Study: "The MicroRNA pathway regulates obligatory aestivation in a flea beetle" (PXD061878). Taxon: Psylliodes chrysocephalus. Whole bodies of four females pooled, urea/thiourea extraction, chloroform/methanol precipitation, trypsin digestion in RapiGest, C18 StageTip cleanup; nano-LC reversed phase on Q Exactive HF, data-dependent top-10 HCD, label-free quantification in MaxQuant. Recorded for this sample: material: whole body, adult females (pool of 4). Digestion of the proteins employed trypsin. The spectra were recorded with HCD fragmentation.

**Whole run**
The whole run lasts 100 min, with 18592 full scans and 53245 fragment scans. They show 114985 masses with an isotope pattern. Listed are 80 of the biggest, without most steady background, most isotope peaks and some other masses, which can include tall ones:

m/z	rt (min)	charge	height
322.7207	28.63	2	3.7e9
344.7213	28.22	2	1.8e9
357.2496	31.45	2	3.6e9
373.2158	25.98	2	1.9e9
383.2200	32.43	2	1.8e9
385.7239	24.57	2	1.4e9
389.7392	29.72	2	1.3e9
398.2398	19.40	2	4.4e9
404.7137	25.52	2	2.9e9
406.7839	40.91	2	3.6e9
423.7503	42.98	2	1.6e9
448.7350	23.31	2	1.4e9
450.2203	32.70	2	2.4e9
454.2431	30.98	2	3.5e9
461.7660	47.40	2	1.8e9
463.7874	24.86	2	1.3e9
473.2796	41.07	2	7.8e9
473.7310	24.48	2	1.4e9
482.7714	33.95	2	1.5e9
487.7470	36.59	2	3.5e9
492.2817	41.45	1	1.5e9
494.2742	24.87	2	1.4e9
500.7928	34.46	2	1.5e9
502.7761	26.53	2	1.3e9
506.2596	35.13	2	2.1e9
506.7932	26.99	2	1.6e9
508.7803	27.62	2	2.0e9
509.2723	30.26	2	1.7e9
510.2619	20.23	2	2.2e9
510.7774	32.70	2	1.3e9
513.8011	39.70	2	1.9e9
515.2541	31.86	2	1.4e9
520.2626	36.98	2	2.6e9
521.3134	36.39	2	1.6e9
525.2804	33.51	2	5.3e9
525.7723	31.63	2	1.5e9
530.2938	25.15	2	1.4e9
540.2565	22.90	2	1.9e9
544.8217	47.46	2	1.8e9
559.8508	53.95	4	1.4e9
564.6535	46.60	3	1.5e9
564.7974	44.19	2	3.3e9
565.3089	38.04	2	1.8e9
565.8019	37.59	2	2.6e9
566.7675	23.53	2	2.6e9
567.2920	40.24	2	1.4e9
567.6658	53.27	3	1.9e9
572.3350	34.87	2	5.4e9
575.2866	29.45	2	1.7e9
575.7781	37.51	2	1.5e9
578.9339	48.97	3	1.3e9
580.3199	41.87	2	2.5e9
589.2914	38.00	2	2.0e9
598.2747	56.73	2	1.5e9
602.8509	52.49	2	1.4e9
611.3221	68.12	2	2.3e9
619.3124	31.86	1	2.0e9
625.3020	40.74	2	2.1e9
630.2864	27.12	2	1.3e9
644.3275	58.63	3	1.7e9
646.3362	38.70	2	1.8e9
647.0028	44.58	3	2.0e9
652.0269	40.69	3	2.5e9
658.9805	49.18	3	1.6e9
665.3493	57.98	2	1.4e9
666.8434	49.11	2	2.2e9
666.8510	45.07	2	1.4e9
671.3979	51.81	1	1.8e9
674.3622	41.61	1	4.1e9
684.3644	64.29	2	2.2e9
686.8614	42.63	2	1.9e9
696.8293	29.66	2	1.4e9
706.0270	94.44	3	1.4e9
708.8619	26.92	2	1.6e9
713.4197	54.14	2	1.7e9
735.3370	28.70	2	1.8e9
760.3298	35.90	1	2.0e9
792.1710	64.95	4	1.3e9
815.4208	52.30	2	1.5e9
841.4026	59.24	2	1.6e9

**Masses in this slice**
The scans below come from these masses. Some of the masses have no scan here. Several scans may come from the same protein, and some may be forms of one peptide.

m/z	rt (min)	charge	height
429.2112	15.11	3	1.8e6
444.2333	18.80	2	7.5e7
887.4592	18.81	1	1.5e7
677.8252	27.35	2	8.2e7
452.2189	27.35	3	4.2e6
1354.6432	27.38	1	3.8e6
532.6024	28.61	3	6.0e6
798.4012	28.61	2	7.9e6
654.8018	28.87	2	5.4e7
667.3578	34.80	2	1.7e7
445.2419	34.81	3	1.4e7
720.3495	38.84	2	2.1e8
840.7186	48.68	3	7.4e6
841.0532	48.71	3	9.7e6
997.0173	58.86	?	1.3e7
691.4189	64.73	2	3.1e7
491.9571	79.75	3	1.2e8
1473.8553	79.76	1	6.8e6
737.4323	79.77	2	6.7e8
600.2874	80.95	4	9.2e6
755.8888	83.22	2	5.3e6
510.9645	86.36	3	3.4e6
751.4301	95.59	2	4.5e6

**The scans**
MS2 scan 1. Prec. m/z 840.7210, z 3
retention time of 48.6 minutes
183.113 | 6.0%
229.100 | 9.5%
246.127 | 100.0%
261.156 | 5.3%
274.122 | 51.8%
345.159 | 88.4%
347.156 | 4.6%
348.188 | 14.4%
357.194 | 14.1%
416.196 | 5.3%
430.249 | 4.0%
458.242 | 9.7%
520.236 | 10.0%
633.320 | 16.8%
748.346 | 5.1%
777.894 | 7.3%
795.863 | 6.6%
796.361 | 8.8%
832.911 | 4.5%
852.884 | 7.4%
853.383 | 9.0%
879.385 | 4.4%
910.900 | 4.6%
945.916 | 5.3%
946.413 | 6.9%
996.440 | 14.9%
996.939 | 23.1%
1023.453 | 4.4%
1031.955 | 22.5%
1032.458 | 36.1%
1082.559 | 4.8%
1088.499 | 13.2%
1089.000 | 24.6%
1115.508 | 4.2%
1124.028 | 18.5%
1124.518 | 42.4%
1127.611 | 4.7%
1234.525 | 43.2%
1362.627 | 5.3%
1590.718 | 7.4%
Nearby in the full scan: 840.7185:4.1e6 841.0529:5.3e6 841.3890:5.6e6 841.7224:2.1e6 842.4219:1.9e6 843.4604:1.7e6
What each peak is:
261.156: y2 +NK
348.188: y3 +S
520.236: y5 +GD
633.320: y6 +L
748.346: y7 +D
879.385: y8 +M
1234.525: y11 +PEE
1362.627: y12 +K
1590.718: y14 +PM
795.863: y14++
852.884: y15++ +N
945.916: y17++ +AD
996.440: y18++ +T
1031.955: y19++ +A
1088.499: y20++ +L
1124.028: y21++ +A
274.122: b2 +C(cam)L
345.159: b3 +A
458.242: b4 +L
1023.453: y19-NH3++
1115.508: y21-NH3++
246.127: a2
430.249: a4
229.100: int(PM)
357.194: int(PMK)
796.361: y14++ 13C
853.383: y15++ 13C
946.413: y17++ 13C
996.939: y18++ 13C
1032.458: y19++ 13C
1089.000: y20++ 13C
Suggested sequence: C(cam)LALATADNPMKPEEMDLGDSNK 99%

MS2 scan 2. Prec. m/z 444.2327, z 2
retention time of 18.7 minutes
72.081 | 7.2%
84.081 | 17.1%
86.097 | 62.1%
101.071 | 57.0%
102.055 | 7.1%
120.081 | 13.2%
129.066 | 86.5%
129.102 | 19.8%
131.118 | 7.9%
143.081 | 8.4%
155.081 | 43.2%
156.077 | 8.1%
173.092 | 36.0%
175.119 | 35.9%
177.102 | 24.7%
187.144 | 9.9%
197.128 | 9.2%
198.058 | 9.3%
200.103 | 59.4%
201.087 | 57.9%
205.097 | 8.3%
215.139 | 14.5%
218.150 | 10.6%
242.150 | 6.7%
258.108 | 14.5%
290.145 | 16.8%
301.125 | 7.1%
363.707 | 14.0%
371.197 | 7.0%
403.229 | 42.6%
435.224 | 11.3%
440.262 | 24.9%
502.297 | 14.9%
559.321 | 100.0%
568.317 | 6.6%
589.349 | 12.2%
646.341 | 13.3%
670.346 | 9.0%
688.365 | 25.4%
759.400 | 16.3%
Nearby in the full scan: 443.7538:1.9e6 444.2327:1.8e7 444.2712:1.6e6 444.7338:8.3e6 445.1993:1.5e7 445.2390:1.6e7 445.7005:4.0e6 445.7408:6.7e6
What each peak is:
175.119: y1 +R
290.145: y2 +D
403.229: y3 +L
502.297: y4 +V
559.321: y5 +G
688.365: y6 +E
759.400: y7 +A
129.066: b2 +GA
200.103: b3 +A
670.346: y6-H2O
371.197: y7-H2O++
101.071: a2
435.224: prec-H2O++
143.081: int(AA)
173.092: int(AE-CO)
201.087: int(AE)
258.108: int(AEG)
72.081: imm. V
86.097: imm. L/I
102.055: imm. E
Suggested sequence: GAAEGVLDR 99%

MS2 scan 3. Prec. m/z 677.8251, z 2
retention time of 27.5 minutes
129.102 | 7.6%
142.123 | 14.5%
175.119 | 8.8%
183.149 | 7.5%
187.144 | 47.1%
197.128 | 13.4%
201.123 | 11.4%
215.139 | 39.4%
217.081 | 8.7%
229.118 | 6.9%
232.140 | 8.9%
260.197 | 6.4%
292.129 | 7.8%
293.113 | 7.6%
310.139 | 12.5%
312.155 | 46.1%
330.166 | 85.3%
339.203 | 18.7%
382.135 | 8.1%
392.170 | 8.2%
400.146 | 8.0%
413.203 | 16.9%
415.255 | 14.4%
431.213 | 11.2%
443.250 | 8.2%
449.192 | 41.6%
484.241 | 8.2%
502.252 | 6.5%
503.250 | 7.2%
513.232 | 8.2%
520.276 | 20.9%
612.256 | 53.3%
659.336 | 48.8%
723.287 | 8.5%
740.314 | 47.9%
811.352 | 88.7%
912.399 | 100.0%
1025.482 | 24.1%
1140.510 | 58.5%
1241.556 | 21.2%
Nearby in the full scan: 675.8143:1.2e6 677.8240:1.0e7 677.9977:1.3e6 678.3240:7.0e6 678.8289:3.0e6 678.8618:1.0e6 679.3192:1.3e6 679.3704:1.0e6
What each peak is:
175.119: y1 +R
232.140: y2 +G
392.170: y3 +C(cam)
449.192: y4 +G
612.256: y5 +Y
740.314: y6 +Q
811.352: y7 +A
912.399: y8 +T
1025.482: y9 +L
1140.510: y10 +D
1241.556: y11 +T
215.139: b2 +IT
330.166: b3 +D
443.250: b4 +L
723.287: y6-NH3
197.128: b2-H2O
312.155: b3-H2O
187.144: a2
415.255: a4
201.123: int(DL-CO)
217.081: int(TD)
229.118: int(DL)
292.129: int(QY)
431.213: int(TDLT)
Suggested sequence: ITDLTAQYGC(cam)GR 99%

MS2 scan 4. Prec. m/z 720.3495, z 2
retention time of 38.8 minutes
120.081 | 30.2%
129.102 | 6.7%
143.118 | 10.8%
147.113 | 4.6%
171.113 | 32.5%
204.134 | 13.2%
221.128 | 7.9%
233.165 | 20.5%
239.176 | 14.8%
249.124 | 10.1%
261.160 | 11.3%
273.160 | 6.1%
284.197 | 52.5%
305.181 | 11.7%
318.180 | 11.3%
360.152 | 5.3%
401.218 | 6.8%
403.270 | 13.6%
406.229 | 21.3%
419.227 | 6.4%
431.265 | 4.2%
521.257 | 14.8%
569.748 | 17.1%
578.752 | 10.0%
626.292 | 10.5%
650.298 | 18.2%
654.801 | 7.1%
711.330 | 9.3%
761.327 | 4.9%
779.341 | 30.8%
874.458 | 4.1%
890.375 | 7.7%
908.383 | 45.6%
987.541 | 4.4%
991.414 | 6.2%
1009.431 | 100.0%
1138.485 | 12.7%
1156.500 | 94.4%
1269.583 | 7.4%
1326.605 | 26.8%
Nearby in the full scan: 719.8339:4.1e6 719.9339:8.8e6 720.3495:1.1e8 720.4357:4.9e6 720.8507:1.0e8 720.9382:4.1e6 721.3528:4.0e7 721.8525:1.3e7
What each peak is:
147.113: y1 +K
204.134: y2 +G
305.181: y3 +T
406.229: y4 +T
521.257: y5 +D
650.298: y6 +E
779.341: y7 +E
908.383: y8 +E
1009.431: y9 +T
1156.500: y10 +F
578.752: y10++
1269.583: y11 +I
1326.605: y12 +G
171.113: b2 +IG
284.197: b3 +I
431.265: b4 +F
129.102: y1-H2O
761.327: y7-H2O
890.375: y8-H2O
991.414: y9-H2O
1138.485: y10-H2O
569.748: y10-H2O++
626.292: y11-H2O++
654.801: y12-H2O++
143.118: a2
403.270: a4
221.128: int(FT-CO)
233.165: int(IF-CO)
249.124: int(FT)
261.160: int(IF)
318.180: int(GIF)
419.227: int(GIFT)
120.081: imm. F
Suggested sequence: IGIFTEEEDTTGK 99%

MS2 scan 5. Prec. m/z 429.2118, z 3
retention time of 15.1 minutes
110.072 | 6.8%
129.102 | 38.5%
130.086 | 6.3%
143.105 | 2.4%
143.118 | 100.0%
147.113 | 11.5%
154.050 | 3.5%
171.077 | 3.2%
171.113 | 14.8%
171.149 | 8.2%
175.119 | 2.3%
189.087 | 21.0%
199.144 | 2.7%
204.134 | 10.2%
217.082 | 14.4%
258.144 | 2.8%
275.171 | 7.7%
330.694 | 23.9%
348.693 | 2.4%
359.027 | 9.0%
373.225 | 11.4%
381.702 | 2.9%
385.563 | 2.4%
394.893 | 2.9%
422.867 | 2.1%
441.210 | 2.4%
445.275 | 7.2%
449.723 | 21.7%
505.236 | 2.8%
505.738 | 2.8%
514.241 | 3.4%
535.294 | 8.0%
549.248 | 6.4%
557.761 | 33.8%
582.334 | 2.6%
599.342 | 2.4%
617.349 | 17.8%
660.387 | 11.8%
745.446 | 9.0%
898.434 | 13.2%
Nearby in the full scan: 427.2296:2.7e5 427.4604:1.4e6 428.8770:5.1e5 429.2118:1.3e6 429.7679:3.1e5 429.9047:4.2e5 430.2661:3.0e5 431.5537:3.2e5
What each peak is: none
Suggested sequence: no confident match

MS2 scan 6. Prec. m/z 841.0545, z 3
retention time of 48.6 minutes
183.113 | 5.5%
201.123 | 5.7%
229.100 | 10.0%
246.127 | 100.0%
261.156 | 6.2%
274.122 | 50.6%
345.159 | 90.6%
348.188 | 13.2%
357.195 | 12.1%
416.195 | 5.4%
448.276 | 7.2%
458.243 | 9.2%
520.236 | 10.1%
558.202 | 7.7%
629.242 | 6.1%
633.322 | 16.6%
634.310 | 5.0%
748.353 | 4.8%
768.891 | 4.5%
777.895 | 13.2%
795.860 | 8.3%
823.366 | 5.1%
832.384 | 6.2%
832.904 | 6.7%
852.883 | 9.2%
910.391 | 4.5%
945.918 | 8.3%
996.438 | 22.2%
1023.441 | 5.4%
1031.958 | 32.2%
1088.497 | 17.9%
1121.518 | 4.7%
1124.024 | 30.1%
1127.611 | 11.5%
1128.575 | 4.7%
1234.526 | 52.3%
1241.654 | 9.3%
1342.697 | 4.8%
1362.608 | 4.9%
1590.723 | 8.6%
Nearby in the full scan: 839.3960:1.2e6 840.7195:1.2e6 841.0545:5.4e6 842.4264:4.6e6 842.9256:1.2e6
What each peak is:
261.156: y2 +NK
348.188: y3 +S
520.236: y5 +GD
633.322: y6 +L
748.353: y7 +D
1234.526: y11
1590.723: y14 +PMK
795.860: y14++
852.883: y15++ +N
910.391: y16++ +D
945.918: y17++ +A
996.438: y18++ +T
1031.958: y19++ +A
1088.497: y20++ +L
1124.024: y21++ +A
274.122: b2 +C(cam)L
345.159: b3 +A
458.243: b4 +L
1023.441: y19-NH3++
246.127: a2
229.100: int(PM)
357.195: int(PMK)
Suggested sequence: C(cam)LALATADNPMKPEEMDLGDSNK selected as M+1 99%

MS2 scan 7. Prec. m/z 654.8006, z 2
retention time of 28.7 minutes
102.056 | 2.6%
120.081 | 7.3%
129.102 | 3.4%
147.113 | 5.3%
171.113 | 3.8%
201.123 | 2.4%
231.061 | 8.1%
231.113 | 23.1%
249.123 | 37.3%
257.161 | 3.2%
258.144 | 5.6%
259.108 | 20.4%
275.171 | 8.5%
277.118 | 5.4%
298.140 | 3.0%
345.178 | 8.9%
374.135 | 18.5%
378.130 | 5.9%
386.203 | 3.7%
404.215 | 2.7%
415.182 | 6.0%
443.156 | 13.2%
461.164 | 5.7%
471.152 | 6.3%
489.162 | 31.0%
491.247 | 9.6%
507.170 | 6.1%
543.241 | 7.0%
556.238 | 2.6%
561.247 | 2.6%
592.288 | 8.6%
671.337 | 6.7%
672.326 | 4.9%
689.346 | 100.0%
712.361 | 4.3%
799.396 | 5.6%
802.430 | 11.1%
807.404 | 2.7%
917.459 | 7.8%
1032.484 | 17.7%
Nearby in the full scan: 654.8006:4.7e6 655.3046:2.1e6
What each peak is:
147.113: y1 +K
275.171: y2 +Q
404.215: y3 +E
491.247: y4 +S
592.288: y5 +T
689.346: y6 +P
345.178: y6++
802.430: y7 +L
917.459: y8 +D
1032.484: y9 +D
277.118: b2 +EF
507.170: b4 +DD
129.102: y1-H2O
257.161: y2-H2O
258.144: y2-NH3
386.203: y3-H2O
671.337: y6-H2O
672.326: y6-NH3
259.108: b2-H2O
374.135: b3-H2O
489.162: b4-H2O
102.056: a1
249.123: a2
231.061: int(DD)
378.130: int(FDD)
415.182: int(PTSE)
543.241: int(PTSEQ)
120.081: imm. F
Suggested sequence: EFDDLPTSEQK 99%

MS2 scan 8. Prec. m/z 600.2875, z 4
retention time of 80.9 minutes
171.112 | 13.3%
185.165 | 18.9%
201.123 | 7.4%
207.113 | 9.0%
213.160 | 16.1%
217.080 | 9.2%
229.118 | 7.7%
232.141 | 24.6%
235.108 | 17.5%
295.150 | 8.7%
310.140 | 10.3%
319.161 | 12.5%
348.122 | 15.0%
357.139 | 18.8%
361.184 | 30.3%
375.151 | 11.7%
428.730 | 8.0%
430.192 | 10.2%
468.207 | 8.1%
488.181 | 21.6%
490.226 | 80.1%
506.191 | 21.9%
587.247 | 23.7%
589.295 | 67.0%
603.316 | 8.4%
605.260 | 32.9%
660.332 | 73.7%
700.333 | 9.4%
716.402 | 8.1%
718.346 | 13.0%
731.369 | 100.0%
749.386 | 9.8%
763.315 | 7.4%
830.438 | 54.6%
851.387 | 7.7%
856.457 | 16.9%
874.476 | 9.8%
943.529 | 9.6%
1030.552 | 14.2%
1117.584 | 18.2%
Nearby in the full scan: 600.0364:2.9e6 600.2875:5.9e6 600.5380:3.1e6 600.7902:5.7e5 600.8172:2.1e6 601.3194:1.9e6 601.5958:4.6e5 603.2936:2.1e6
What each peak is:
232.141: y2 +GR
361.184: y3 +E
490.226: y4 +E
589.295: y5 +V
295.150: y5++
660.332: y6 +A
731.369: y7 +A
830.438: y8 +V
943.529: y9 +I
1030.552: y10 +S
1117.584: y11 +S
375.151: b4
506.191: b5 +M
605.260: b6 +V
718.346: b7 +L
357.139: b4-H2O
488.181: b5-H2O
587.247: b6-H2O
700.333: b7-H2O
171.112: int(VA)
185.165: int(VL-CO)
201.123: int(SI)
207.113: int(FS-CO)
213.160: int(VL)
217.080: int(SE)
229.118: int(VE)
235.108: int(FS)
348.122: int(SEM)
Suggested sequence: SASEMVLADDNFSSIVAAVEEGR selected as M+1 98%

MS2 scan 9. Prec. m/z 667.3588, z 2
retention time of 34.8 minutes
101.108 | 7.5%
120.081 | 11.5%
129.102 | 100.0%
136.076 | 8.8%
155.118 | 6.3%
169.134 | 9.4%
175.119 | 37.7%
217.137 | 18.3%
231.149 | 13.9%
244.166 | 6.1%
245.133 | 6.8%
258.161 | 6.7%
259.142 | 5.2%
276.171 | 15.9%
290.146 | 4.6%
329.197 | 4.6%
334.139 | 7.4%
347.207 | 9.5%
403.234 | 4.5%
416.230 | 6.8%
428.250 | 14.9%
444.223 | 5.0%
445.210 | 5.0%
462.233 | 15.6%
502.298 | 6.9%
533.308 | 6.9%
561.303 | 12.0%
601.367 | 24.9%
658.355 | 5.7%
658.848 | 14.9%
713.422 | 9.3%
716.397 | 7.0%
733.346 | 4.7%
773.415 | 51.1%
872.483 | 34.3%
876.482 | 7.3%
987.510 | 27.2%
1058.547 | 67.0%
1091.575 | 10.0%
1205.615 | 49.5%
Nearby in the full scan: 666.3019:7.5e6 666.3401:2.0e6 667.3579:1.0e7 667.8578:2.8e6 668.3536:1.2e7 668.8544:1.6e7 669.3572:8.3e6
What each peak is:
175.119: y1 +R
290.146: y2 +D
403.234: y3 +I
502.298: y4 +V
601.367: y5 +V
716.397: y6 +D
773.415: y7 +G
872.483: y8 +V
987.510: y9 +D
1058.547: y10 +A
1205.615: y11 +F
276.171: b2 +KF
347.207: b3 +A
462.233: b4 +D
561.303: b5 +V
733.346: b7 +GD
258.161: b2-H2O
259.142: b2-NH3
329.197: b3-H2O
444.223: b4-H2O
445.210: b4-NH3
101.108: a1
533.308: a5
658.355: prec-H2O++
658.848: prec-NH3++
334.139: int(FAD)
120.081: imm. F
Suggested sequence: KFADVGDVVIDR 99%

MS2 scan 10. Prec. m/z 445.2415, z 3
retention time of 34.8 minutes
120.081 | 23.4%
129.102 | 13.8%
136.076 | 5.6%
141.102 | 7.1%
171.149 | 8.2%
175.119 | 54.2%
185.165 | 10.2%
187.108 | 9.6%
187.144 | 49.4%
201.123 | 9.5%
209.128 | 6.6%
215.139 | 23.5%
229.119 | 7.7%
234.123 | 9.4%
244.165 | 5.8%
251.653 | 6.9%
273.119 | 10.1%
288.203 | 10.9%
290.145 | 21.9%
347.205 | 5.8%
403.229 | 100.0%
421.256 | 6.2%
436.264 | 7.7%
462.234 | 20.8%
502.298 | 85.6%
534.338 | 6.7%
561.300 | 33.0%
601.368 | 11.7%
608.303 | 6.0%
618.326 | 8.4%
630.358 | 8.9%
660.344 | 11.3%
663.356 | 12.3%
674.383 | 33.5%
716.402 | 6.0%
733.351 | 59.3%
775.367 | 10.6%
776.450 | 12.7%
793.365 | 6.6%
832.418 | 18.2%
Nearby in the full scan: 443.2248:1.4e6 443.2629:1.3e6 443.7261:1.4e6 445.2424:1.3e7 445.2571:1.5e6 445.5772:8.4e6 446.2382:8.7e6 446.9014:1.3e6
The same neutral mass as scan 9, in a different charge state and at about the same time. Recurring here: scan 9's b4, b5, b7, y1, y2, y3, y4 and y5.
What each peak is:
175.119: y1 +R
290.145: y2 +D
403.229: y3 +I
502.298: y4 +V
251.653: y4++
601.368: y5 +V
347.205: b3 +KFA
462.234: b4 +D
561.300: b5 +V
618.326: b6 +G
733.351: b7 +D
832.418: b8 +V
273.119: y2-NH3
201.123: int(ID-CO)
229.119: int(ID)
120.081: imm. F
Suggested sequence: KFADVGDVVIDR 99%

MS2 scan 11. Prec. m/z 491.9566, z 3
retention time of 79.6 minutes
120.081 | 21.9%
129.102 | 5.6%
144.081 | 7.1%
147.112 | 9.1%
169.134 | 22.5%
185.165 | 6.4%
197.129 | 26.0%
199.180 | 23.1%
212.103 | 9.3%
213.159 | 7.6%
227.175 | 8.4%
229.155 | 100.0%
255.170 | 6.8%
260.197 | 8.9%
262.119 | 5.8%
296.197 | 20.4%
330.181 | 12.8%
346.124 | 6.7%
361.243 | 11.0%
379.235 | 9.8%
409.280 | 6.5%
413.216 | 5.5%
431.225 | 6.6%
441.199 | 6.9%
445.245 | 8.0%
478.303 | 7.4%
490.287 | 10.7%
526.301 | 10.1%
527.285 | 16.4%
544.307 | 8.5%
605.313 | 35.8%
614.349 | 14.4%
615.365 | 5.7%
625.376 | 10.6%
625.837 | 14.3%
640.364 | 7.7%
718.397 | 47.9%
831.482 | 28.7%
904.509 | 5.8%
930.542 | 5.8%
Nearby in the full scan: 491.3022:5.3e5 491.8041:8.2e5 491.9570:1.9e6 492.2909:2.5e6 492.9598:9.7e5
What each peak is:
147.112: y1 +K
260.197: y2 +L
361.243: y3 +T
490.287: y4 +E
605.313: y5 +D
718.397: y6 +L
831.482: y7 +L
930.542: y8 +V
445.245: b4
544.307: b5 +V
129.102: y1-H2O
330.181: b3-H2O
526.301: b5-H2O
625.376: b6-H2O
296.197: int(PVV)
346.124: int(DET)
409.280: int(IPVV)
120.081: imm. F
Suggested sequence: FSIPVVLLDETLK 99%

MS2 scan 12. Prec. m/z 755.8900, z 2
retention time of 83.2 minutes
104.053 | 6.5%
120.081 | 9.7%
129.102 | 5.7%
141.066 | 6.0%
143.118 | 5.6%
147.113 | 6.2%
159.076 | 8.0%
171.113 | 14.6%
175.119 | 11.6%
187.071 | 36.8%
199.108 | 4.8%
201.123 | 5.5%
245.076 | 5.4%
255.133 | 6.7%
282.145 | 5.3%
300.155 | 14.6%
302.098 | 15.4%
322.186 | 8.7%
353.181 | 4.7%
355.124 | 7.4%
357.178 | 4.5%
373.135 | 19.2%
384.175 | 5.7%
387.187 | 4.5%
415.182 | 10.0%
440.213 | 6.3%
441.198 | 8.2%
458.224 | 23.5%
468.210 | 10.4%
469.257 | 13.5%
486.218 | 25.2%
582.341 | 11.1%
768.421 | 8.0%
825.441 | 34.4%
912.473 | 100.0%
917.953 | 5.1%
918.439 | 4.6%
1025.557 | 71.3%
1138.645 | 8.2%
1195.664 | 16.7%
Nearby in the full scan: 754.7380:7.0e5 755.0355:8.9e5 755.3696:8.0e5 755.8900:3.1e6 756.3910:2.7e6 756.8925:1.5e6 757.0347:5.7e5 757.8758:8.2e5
What each peak is:
175.119: y1 +R
322.186: y2 +F
469.257: y3 +F
582.341: y4 +L
768.421: y5 +W
825.441: y6 +G
912.473: y7 +S
1025.557: y8 +I
1138.645: y9 +L
1195.664: y10 +G
187.071: b2 +AD
373.135: b4 +EG
486.218: b5 +L
355.124: b4-H2O
468.210: b5-H2O
159.076: a2
458.224: a5
143.118: int(GL-CO)
171.113: int(GL)
201.123: int(IS)
245.076: int(DE)
282.145: int(EGL-H2O)
300.155: int(EGL)
302.098: int(DEG)
415.182: int(DEGL)
120.081: imm. F
Suggested sequence: ADEGLISGWLFFR 99%

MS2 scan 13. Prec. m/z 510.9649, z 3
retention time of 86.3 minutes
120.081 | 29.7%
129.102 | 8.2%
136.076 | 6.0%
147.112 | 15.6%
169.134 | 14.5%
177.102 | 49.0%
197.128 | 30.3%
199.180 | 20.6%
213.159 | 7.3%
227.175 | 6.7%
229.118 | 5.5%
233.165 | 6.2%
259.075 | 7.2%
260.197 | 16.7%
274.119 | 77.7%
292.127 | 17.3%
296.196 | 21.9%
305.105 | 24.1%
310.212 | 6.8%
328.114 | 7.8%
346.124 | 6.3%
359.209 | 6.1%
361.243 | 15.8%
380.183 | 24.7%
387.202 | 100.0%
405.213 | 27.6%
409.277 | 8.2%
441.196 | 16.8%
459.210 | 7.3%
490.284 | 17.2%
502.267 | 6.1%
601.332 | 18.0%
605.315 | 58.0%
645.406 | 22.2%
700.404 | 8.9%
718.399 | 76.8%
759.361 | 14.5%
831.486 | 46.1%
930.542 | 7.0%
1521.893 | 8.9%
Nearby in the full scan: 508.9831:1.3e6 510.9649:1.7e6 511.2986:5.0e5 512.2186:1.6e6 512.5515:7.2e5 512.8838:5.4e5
Against scan 11, this peptide measures about 57.02 Da heavier. Recurring here: scan 11's y1, y2, y3, y4, y5, y6, y7 and y8. Shifted by that mass: scan 11's b4 to 502.267, b5 to 601.332.
What each peak is:
147.112: y1 +K
260.197: y2 +L
361.243: y3 +T
490.284: y4 +E
605.315: y5 +D
718.399: y6 +L
831.486: y7 +L
930.542: y8 +V
292.127: b2 +(cam)-FS
405.213: b3 +I
502.267: b4 +P
601.332: b5 +V
700.404: b6 +V
129.102: y1-H2O
274.119: b2-H2O
387.202: b3-H2O
177.102: a1
169.134: int(PV-CO)
197.128: int(PV)
199.180: int(LL-CO)
213.159: int(VL)
227.175: int(LL)
229.118: int(LD)
296.196: int(PVV)
310.212: int(IPV)
328.114: int(DET-H2O)
346.124: int(DET)
459.210: int(LDET)
120.081: imm. F
Suggested sequence: (cam)-FSIPVVLLDETLK 75%

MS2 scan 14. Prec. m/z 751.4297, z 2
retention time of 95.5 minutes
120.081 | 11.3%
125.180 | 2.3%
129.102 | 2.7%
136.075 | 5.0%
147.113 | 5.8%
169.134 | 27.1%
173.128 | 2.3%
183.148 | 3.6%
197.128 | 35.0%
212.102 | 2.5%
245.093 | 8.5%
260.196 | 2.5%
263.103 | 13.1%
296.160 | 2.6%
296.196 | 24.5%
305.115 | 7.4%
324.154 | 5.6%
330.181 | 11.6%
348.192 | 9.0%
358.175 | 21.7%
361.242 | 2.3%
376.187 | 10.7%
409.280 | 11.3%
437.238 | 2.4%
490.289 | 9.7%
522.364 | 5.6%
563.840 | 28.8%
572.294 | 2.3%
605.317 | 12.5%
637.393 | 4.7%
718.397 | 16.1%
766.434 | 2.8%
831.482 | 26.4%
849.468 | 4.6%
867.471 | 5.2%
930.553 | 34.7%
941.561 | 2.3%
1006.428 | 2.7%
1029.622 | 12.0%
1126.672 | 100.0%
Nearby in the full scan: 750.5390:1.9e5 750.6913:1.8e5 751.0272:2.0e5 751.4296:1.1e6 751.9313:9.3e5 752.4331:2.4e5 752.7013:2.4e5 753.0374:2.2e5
Relative to scan 11, the neutral mass is about 28.00 Da heavier. Recurring here: that scan's y1, y2, y3, y4, y5, y6, y7 and y8.
What each peak is:
147.113: y1 +K
260.196: y2 +L
361.242: y3 +T
490.289: y4 +E
605.317: y5 +D
718.397: y6 +L
831.482: y7 +L
930.553: y8 +V
1029.622: y9 +V
1126.672: y10 +P
563.840: y10++
263.103: b2 +FS(fo)
376.187: b3 +I
129.102: y1-H2O
245.093: b2-H2O
358.175: b3-H2O
348.192: a3
169.134: int(PV-CO)
197.128: int(PV)
296.196: int(PVV)
409.280: int(IPVV)
522.364: int(PVVLL)
637.393: int(PVVLLD)
120.081: imm. F
Suggested sequence: FS(fo)IPVVLLDETLK 65%; (fo)-FSIPVVLLDETLK 20%
The doubt is over which residue is modified.

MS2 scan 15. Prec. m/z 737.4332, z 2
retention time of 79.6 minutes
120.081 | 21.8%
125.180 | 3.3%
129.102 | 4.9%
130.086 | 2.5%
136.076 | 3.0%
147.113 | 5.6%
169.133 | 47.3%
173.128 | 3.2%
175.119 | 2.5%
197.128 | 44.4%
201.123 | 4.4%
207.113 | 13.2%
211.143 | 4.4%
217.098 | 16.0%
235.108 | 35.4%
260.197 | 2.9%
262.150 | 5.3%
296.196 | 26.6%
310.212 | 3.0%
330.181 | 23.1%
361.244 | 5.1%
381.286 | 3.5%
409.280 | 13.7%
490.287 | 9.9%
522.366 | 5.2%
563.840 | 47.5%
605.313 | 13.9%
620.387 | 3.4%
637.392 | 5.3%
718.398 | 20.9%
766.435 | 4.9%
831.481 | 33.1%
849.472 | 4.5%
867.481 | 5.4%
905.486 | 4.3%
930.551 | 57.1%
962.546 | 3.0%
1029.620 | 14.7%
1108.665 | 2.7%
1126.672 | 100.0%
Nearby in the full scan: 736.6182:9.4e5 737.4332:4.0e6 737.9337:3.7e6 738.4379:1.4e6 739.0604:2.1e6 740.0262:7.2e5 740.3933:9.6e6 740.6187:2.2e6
Same neutral mass as scan 11, at another charge and at about the same time. The peaks in common include that scan's y1, y2, y3, y4, y5, y6, y7 and y8.
What each peak is:
147.113: y1 +K
260.197: y2 +L
361.244: y3 +T
490.287: y4 +E
605.313: y5 +D
718.398: y6 +L
831.481: y7 +L
930.551: y8 +V
1029.620: y9 +V
1126.672: y10 +P
563.840: y10++
620.387: y11++ +I
235.108: b2 +FS
129.102: y1-H2O
130.086: y1-NH3
1108.665: y10-H2O
217.098: b2-H2O
330.181: b3-H2O
207.113: a2
169.133: int(PV-CO)
173.128: int(SI-CO)
197.128: int(PV)
201.123: int(SI)
211.143: int(IP)
296.196: int(PVV)
310.212: int(IPV)
409.280: int(IPVV)
522.366: int(PVVLL)
637.392: int(PVVLLD)
120.081: imm. F
Suggested sequence: FSIPVVLLDETLK 99%

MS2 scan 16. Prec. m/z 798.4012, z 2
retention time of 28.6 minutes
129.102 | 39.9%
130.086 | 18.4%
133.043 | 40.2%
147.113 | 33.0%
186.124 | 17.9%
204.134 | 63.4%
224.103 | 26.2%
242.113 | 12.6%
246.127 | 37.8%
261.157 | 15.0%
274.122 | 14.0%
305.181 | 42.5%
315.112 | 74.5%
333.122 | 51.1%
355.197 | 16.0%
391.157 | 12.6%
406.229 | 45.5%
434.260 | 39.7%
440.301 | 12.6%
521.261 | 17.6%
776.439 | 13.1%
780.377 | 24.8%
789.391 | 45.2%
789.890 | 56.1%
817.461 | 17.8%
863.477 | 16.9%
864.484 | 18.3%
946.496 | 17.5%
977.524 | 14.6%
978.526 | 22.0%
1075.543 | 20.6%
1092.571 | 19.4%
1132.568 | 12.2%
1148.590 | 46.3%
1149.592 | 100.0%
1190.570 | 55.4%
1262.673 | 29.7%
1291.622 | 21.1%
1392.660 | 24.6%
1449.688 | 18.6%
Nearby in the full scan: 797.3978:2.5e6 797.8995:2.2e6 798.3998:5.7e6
Against scan 4, the neutral mass is about 156.10 Da heavier. The peaks in common include that scan's y1, y2, y3, y4 and y5. Shifted by that mass: that scan's b3 to 440.301 (b4 here).
What each peak is:
147.113: y1 +K
204.134: y2 +G
305.181: y3 +T
406.229: y4 +T
521.261: y5 +D
440.301: b4
817.461: b7 +FTE
946.496: b8 +E
1075.543: b9 +E
1190.570: b10 +D
1291.622: b11 +T
1392.660: b12 +T
1449.688: b13 +G
129.102: y1-H2O
130.086: y1-NH3
186.124: y2-H2O
789.391: prec-H2O++
789.890: prec-NH3++
Suggested sequence: RIGIFTEEEDTTGK 99%

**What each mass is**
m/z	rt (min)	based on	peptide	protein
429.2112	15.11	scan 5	unassigned	-
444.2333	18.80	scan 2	GAAEGVLDR	Calcium-transporting ATPase (A0A9P0DBF1)
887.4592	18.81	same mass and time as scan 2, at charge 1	GAAEGVLDR	Calcium-transporting ATPase (A0A9P0DBF1)
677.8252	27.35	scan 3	ITDLTAQYGC(cam)GR	Calcium-transporting ATPase (A0A9P0DBF1)
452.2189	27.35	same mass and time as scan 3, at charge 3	ITDLTAQYGC(cam)GR	Calcium-transporting ATPase (A0A9P0DBF1)
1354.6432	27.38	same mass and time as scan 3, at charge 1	ITDLTAQYGC(cam)GR	Calcium-transporting ATPase (A0A9P0DBF1)
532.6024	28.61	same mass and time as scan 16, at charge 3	RIGIFTEEEDTTGK	Calcium-transporting ATPase (A0A9P0DBF1)
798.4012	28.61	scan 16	RIGIFTEEEDTTGK	Calcium-transporting ATPase (A0A9P0DBF1)
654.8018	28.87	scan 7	EFDDLPTSEQK	Calcium-transporting ATPase (A0A9P0DBF1)
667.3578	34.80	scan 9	KFADVGDVVIDR	Calcium-transporting ATPase (A0A9P0DBF1)
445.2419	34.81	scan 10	KFADVGDVVIDR	Calcium-transporting ATPase (A0A9P0DBF1)
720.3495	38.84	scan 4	IGIFTEEEDTTGK	Calcium-transporting ATPase (A0A9P0DBF1)
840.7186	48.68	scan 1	C(cam)LALATADNPMKPEEMDLGDSNK	Calcium-transporting ATPase (A0A9P0DBF1)
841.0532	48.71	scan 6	C(cam)LALATADNPMKPEEMDLGDSNK selected as M+1	Calcium-transporting ATPase (A0A9P0DBF1)
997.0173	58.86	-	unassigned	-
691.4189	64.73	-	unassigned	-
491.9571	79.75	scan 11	FSIPVVLLDETLK	Calcium-transporting ATPase (A0A9P0DBF1)
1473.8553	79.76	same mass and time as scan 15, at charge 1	FSIPVVLLDETLK	Calcium-transporting ATPase (A0A9P0DBF1)
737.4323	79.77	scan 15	FSIPVVLLDETLK	Calcium-transporting ATPase (A0A9P0DBF1)
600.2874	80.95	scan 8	SASEMVLADDNFSSIVAAVEEGR selected as M+1	Calcium-transporting ATPase (A0A9P0DBF1)
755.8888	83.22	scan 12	ADEGLISGWLFFR	Calcium-transporting ATPase (A0A9P0DBF1)
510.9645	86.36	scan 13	(cam)-FSIPVVLLDETLK (uncertain)	Calcium-transporting ATPase (A0A9P0DBF1), if the peptide is right
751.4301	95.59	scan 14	FS(fo)IPVVLLDETLK (site uncertain)	Calcium-transporting ATPase (A0A9P0DBF1)

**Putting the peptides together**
- Scans 1, 2, 3, 4, 6, 7, 8, 9, 10, 11, 12, 14, 15 and 16: 10 peptides of Calcium-transporting ATPase (PSYICH_LOCUS15424, A0A9P0DBF1). These scans cover residues 515-523, 544-555, 560-582, 637-650, 656-666, 728-750, 823-835, 972-984 and 989-1000 of its 1001 residues. Scan 13 may belong here too.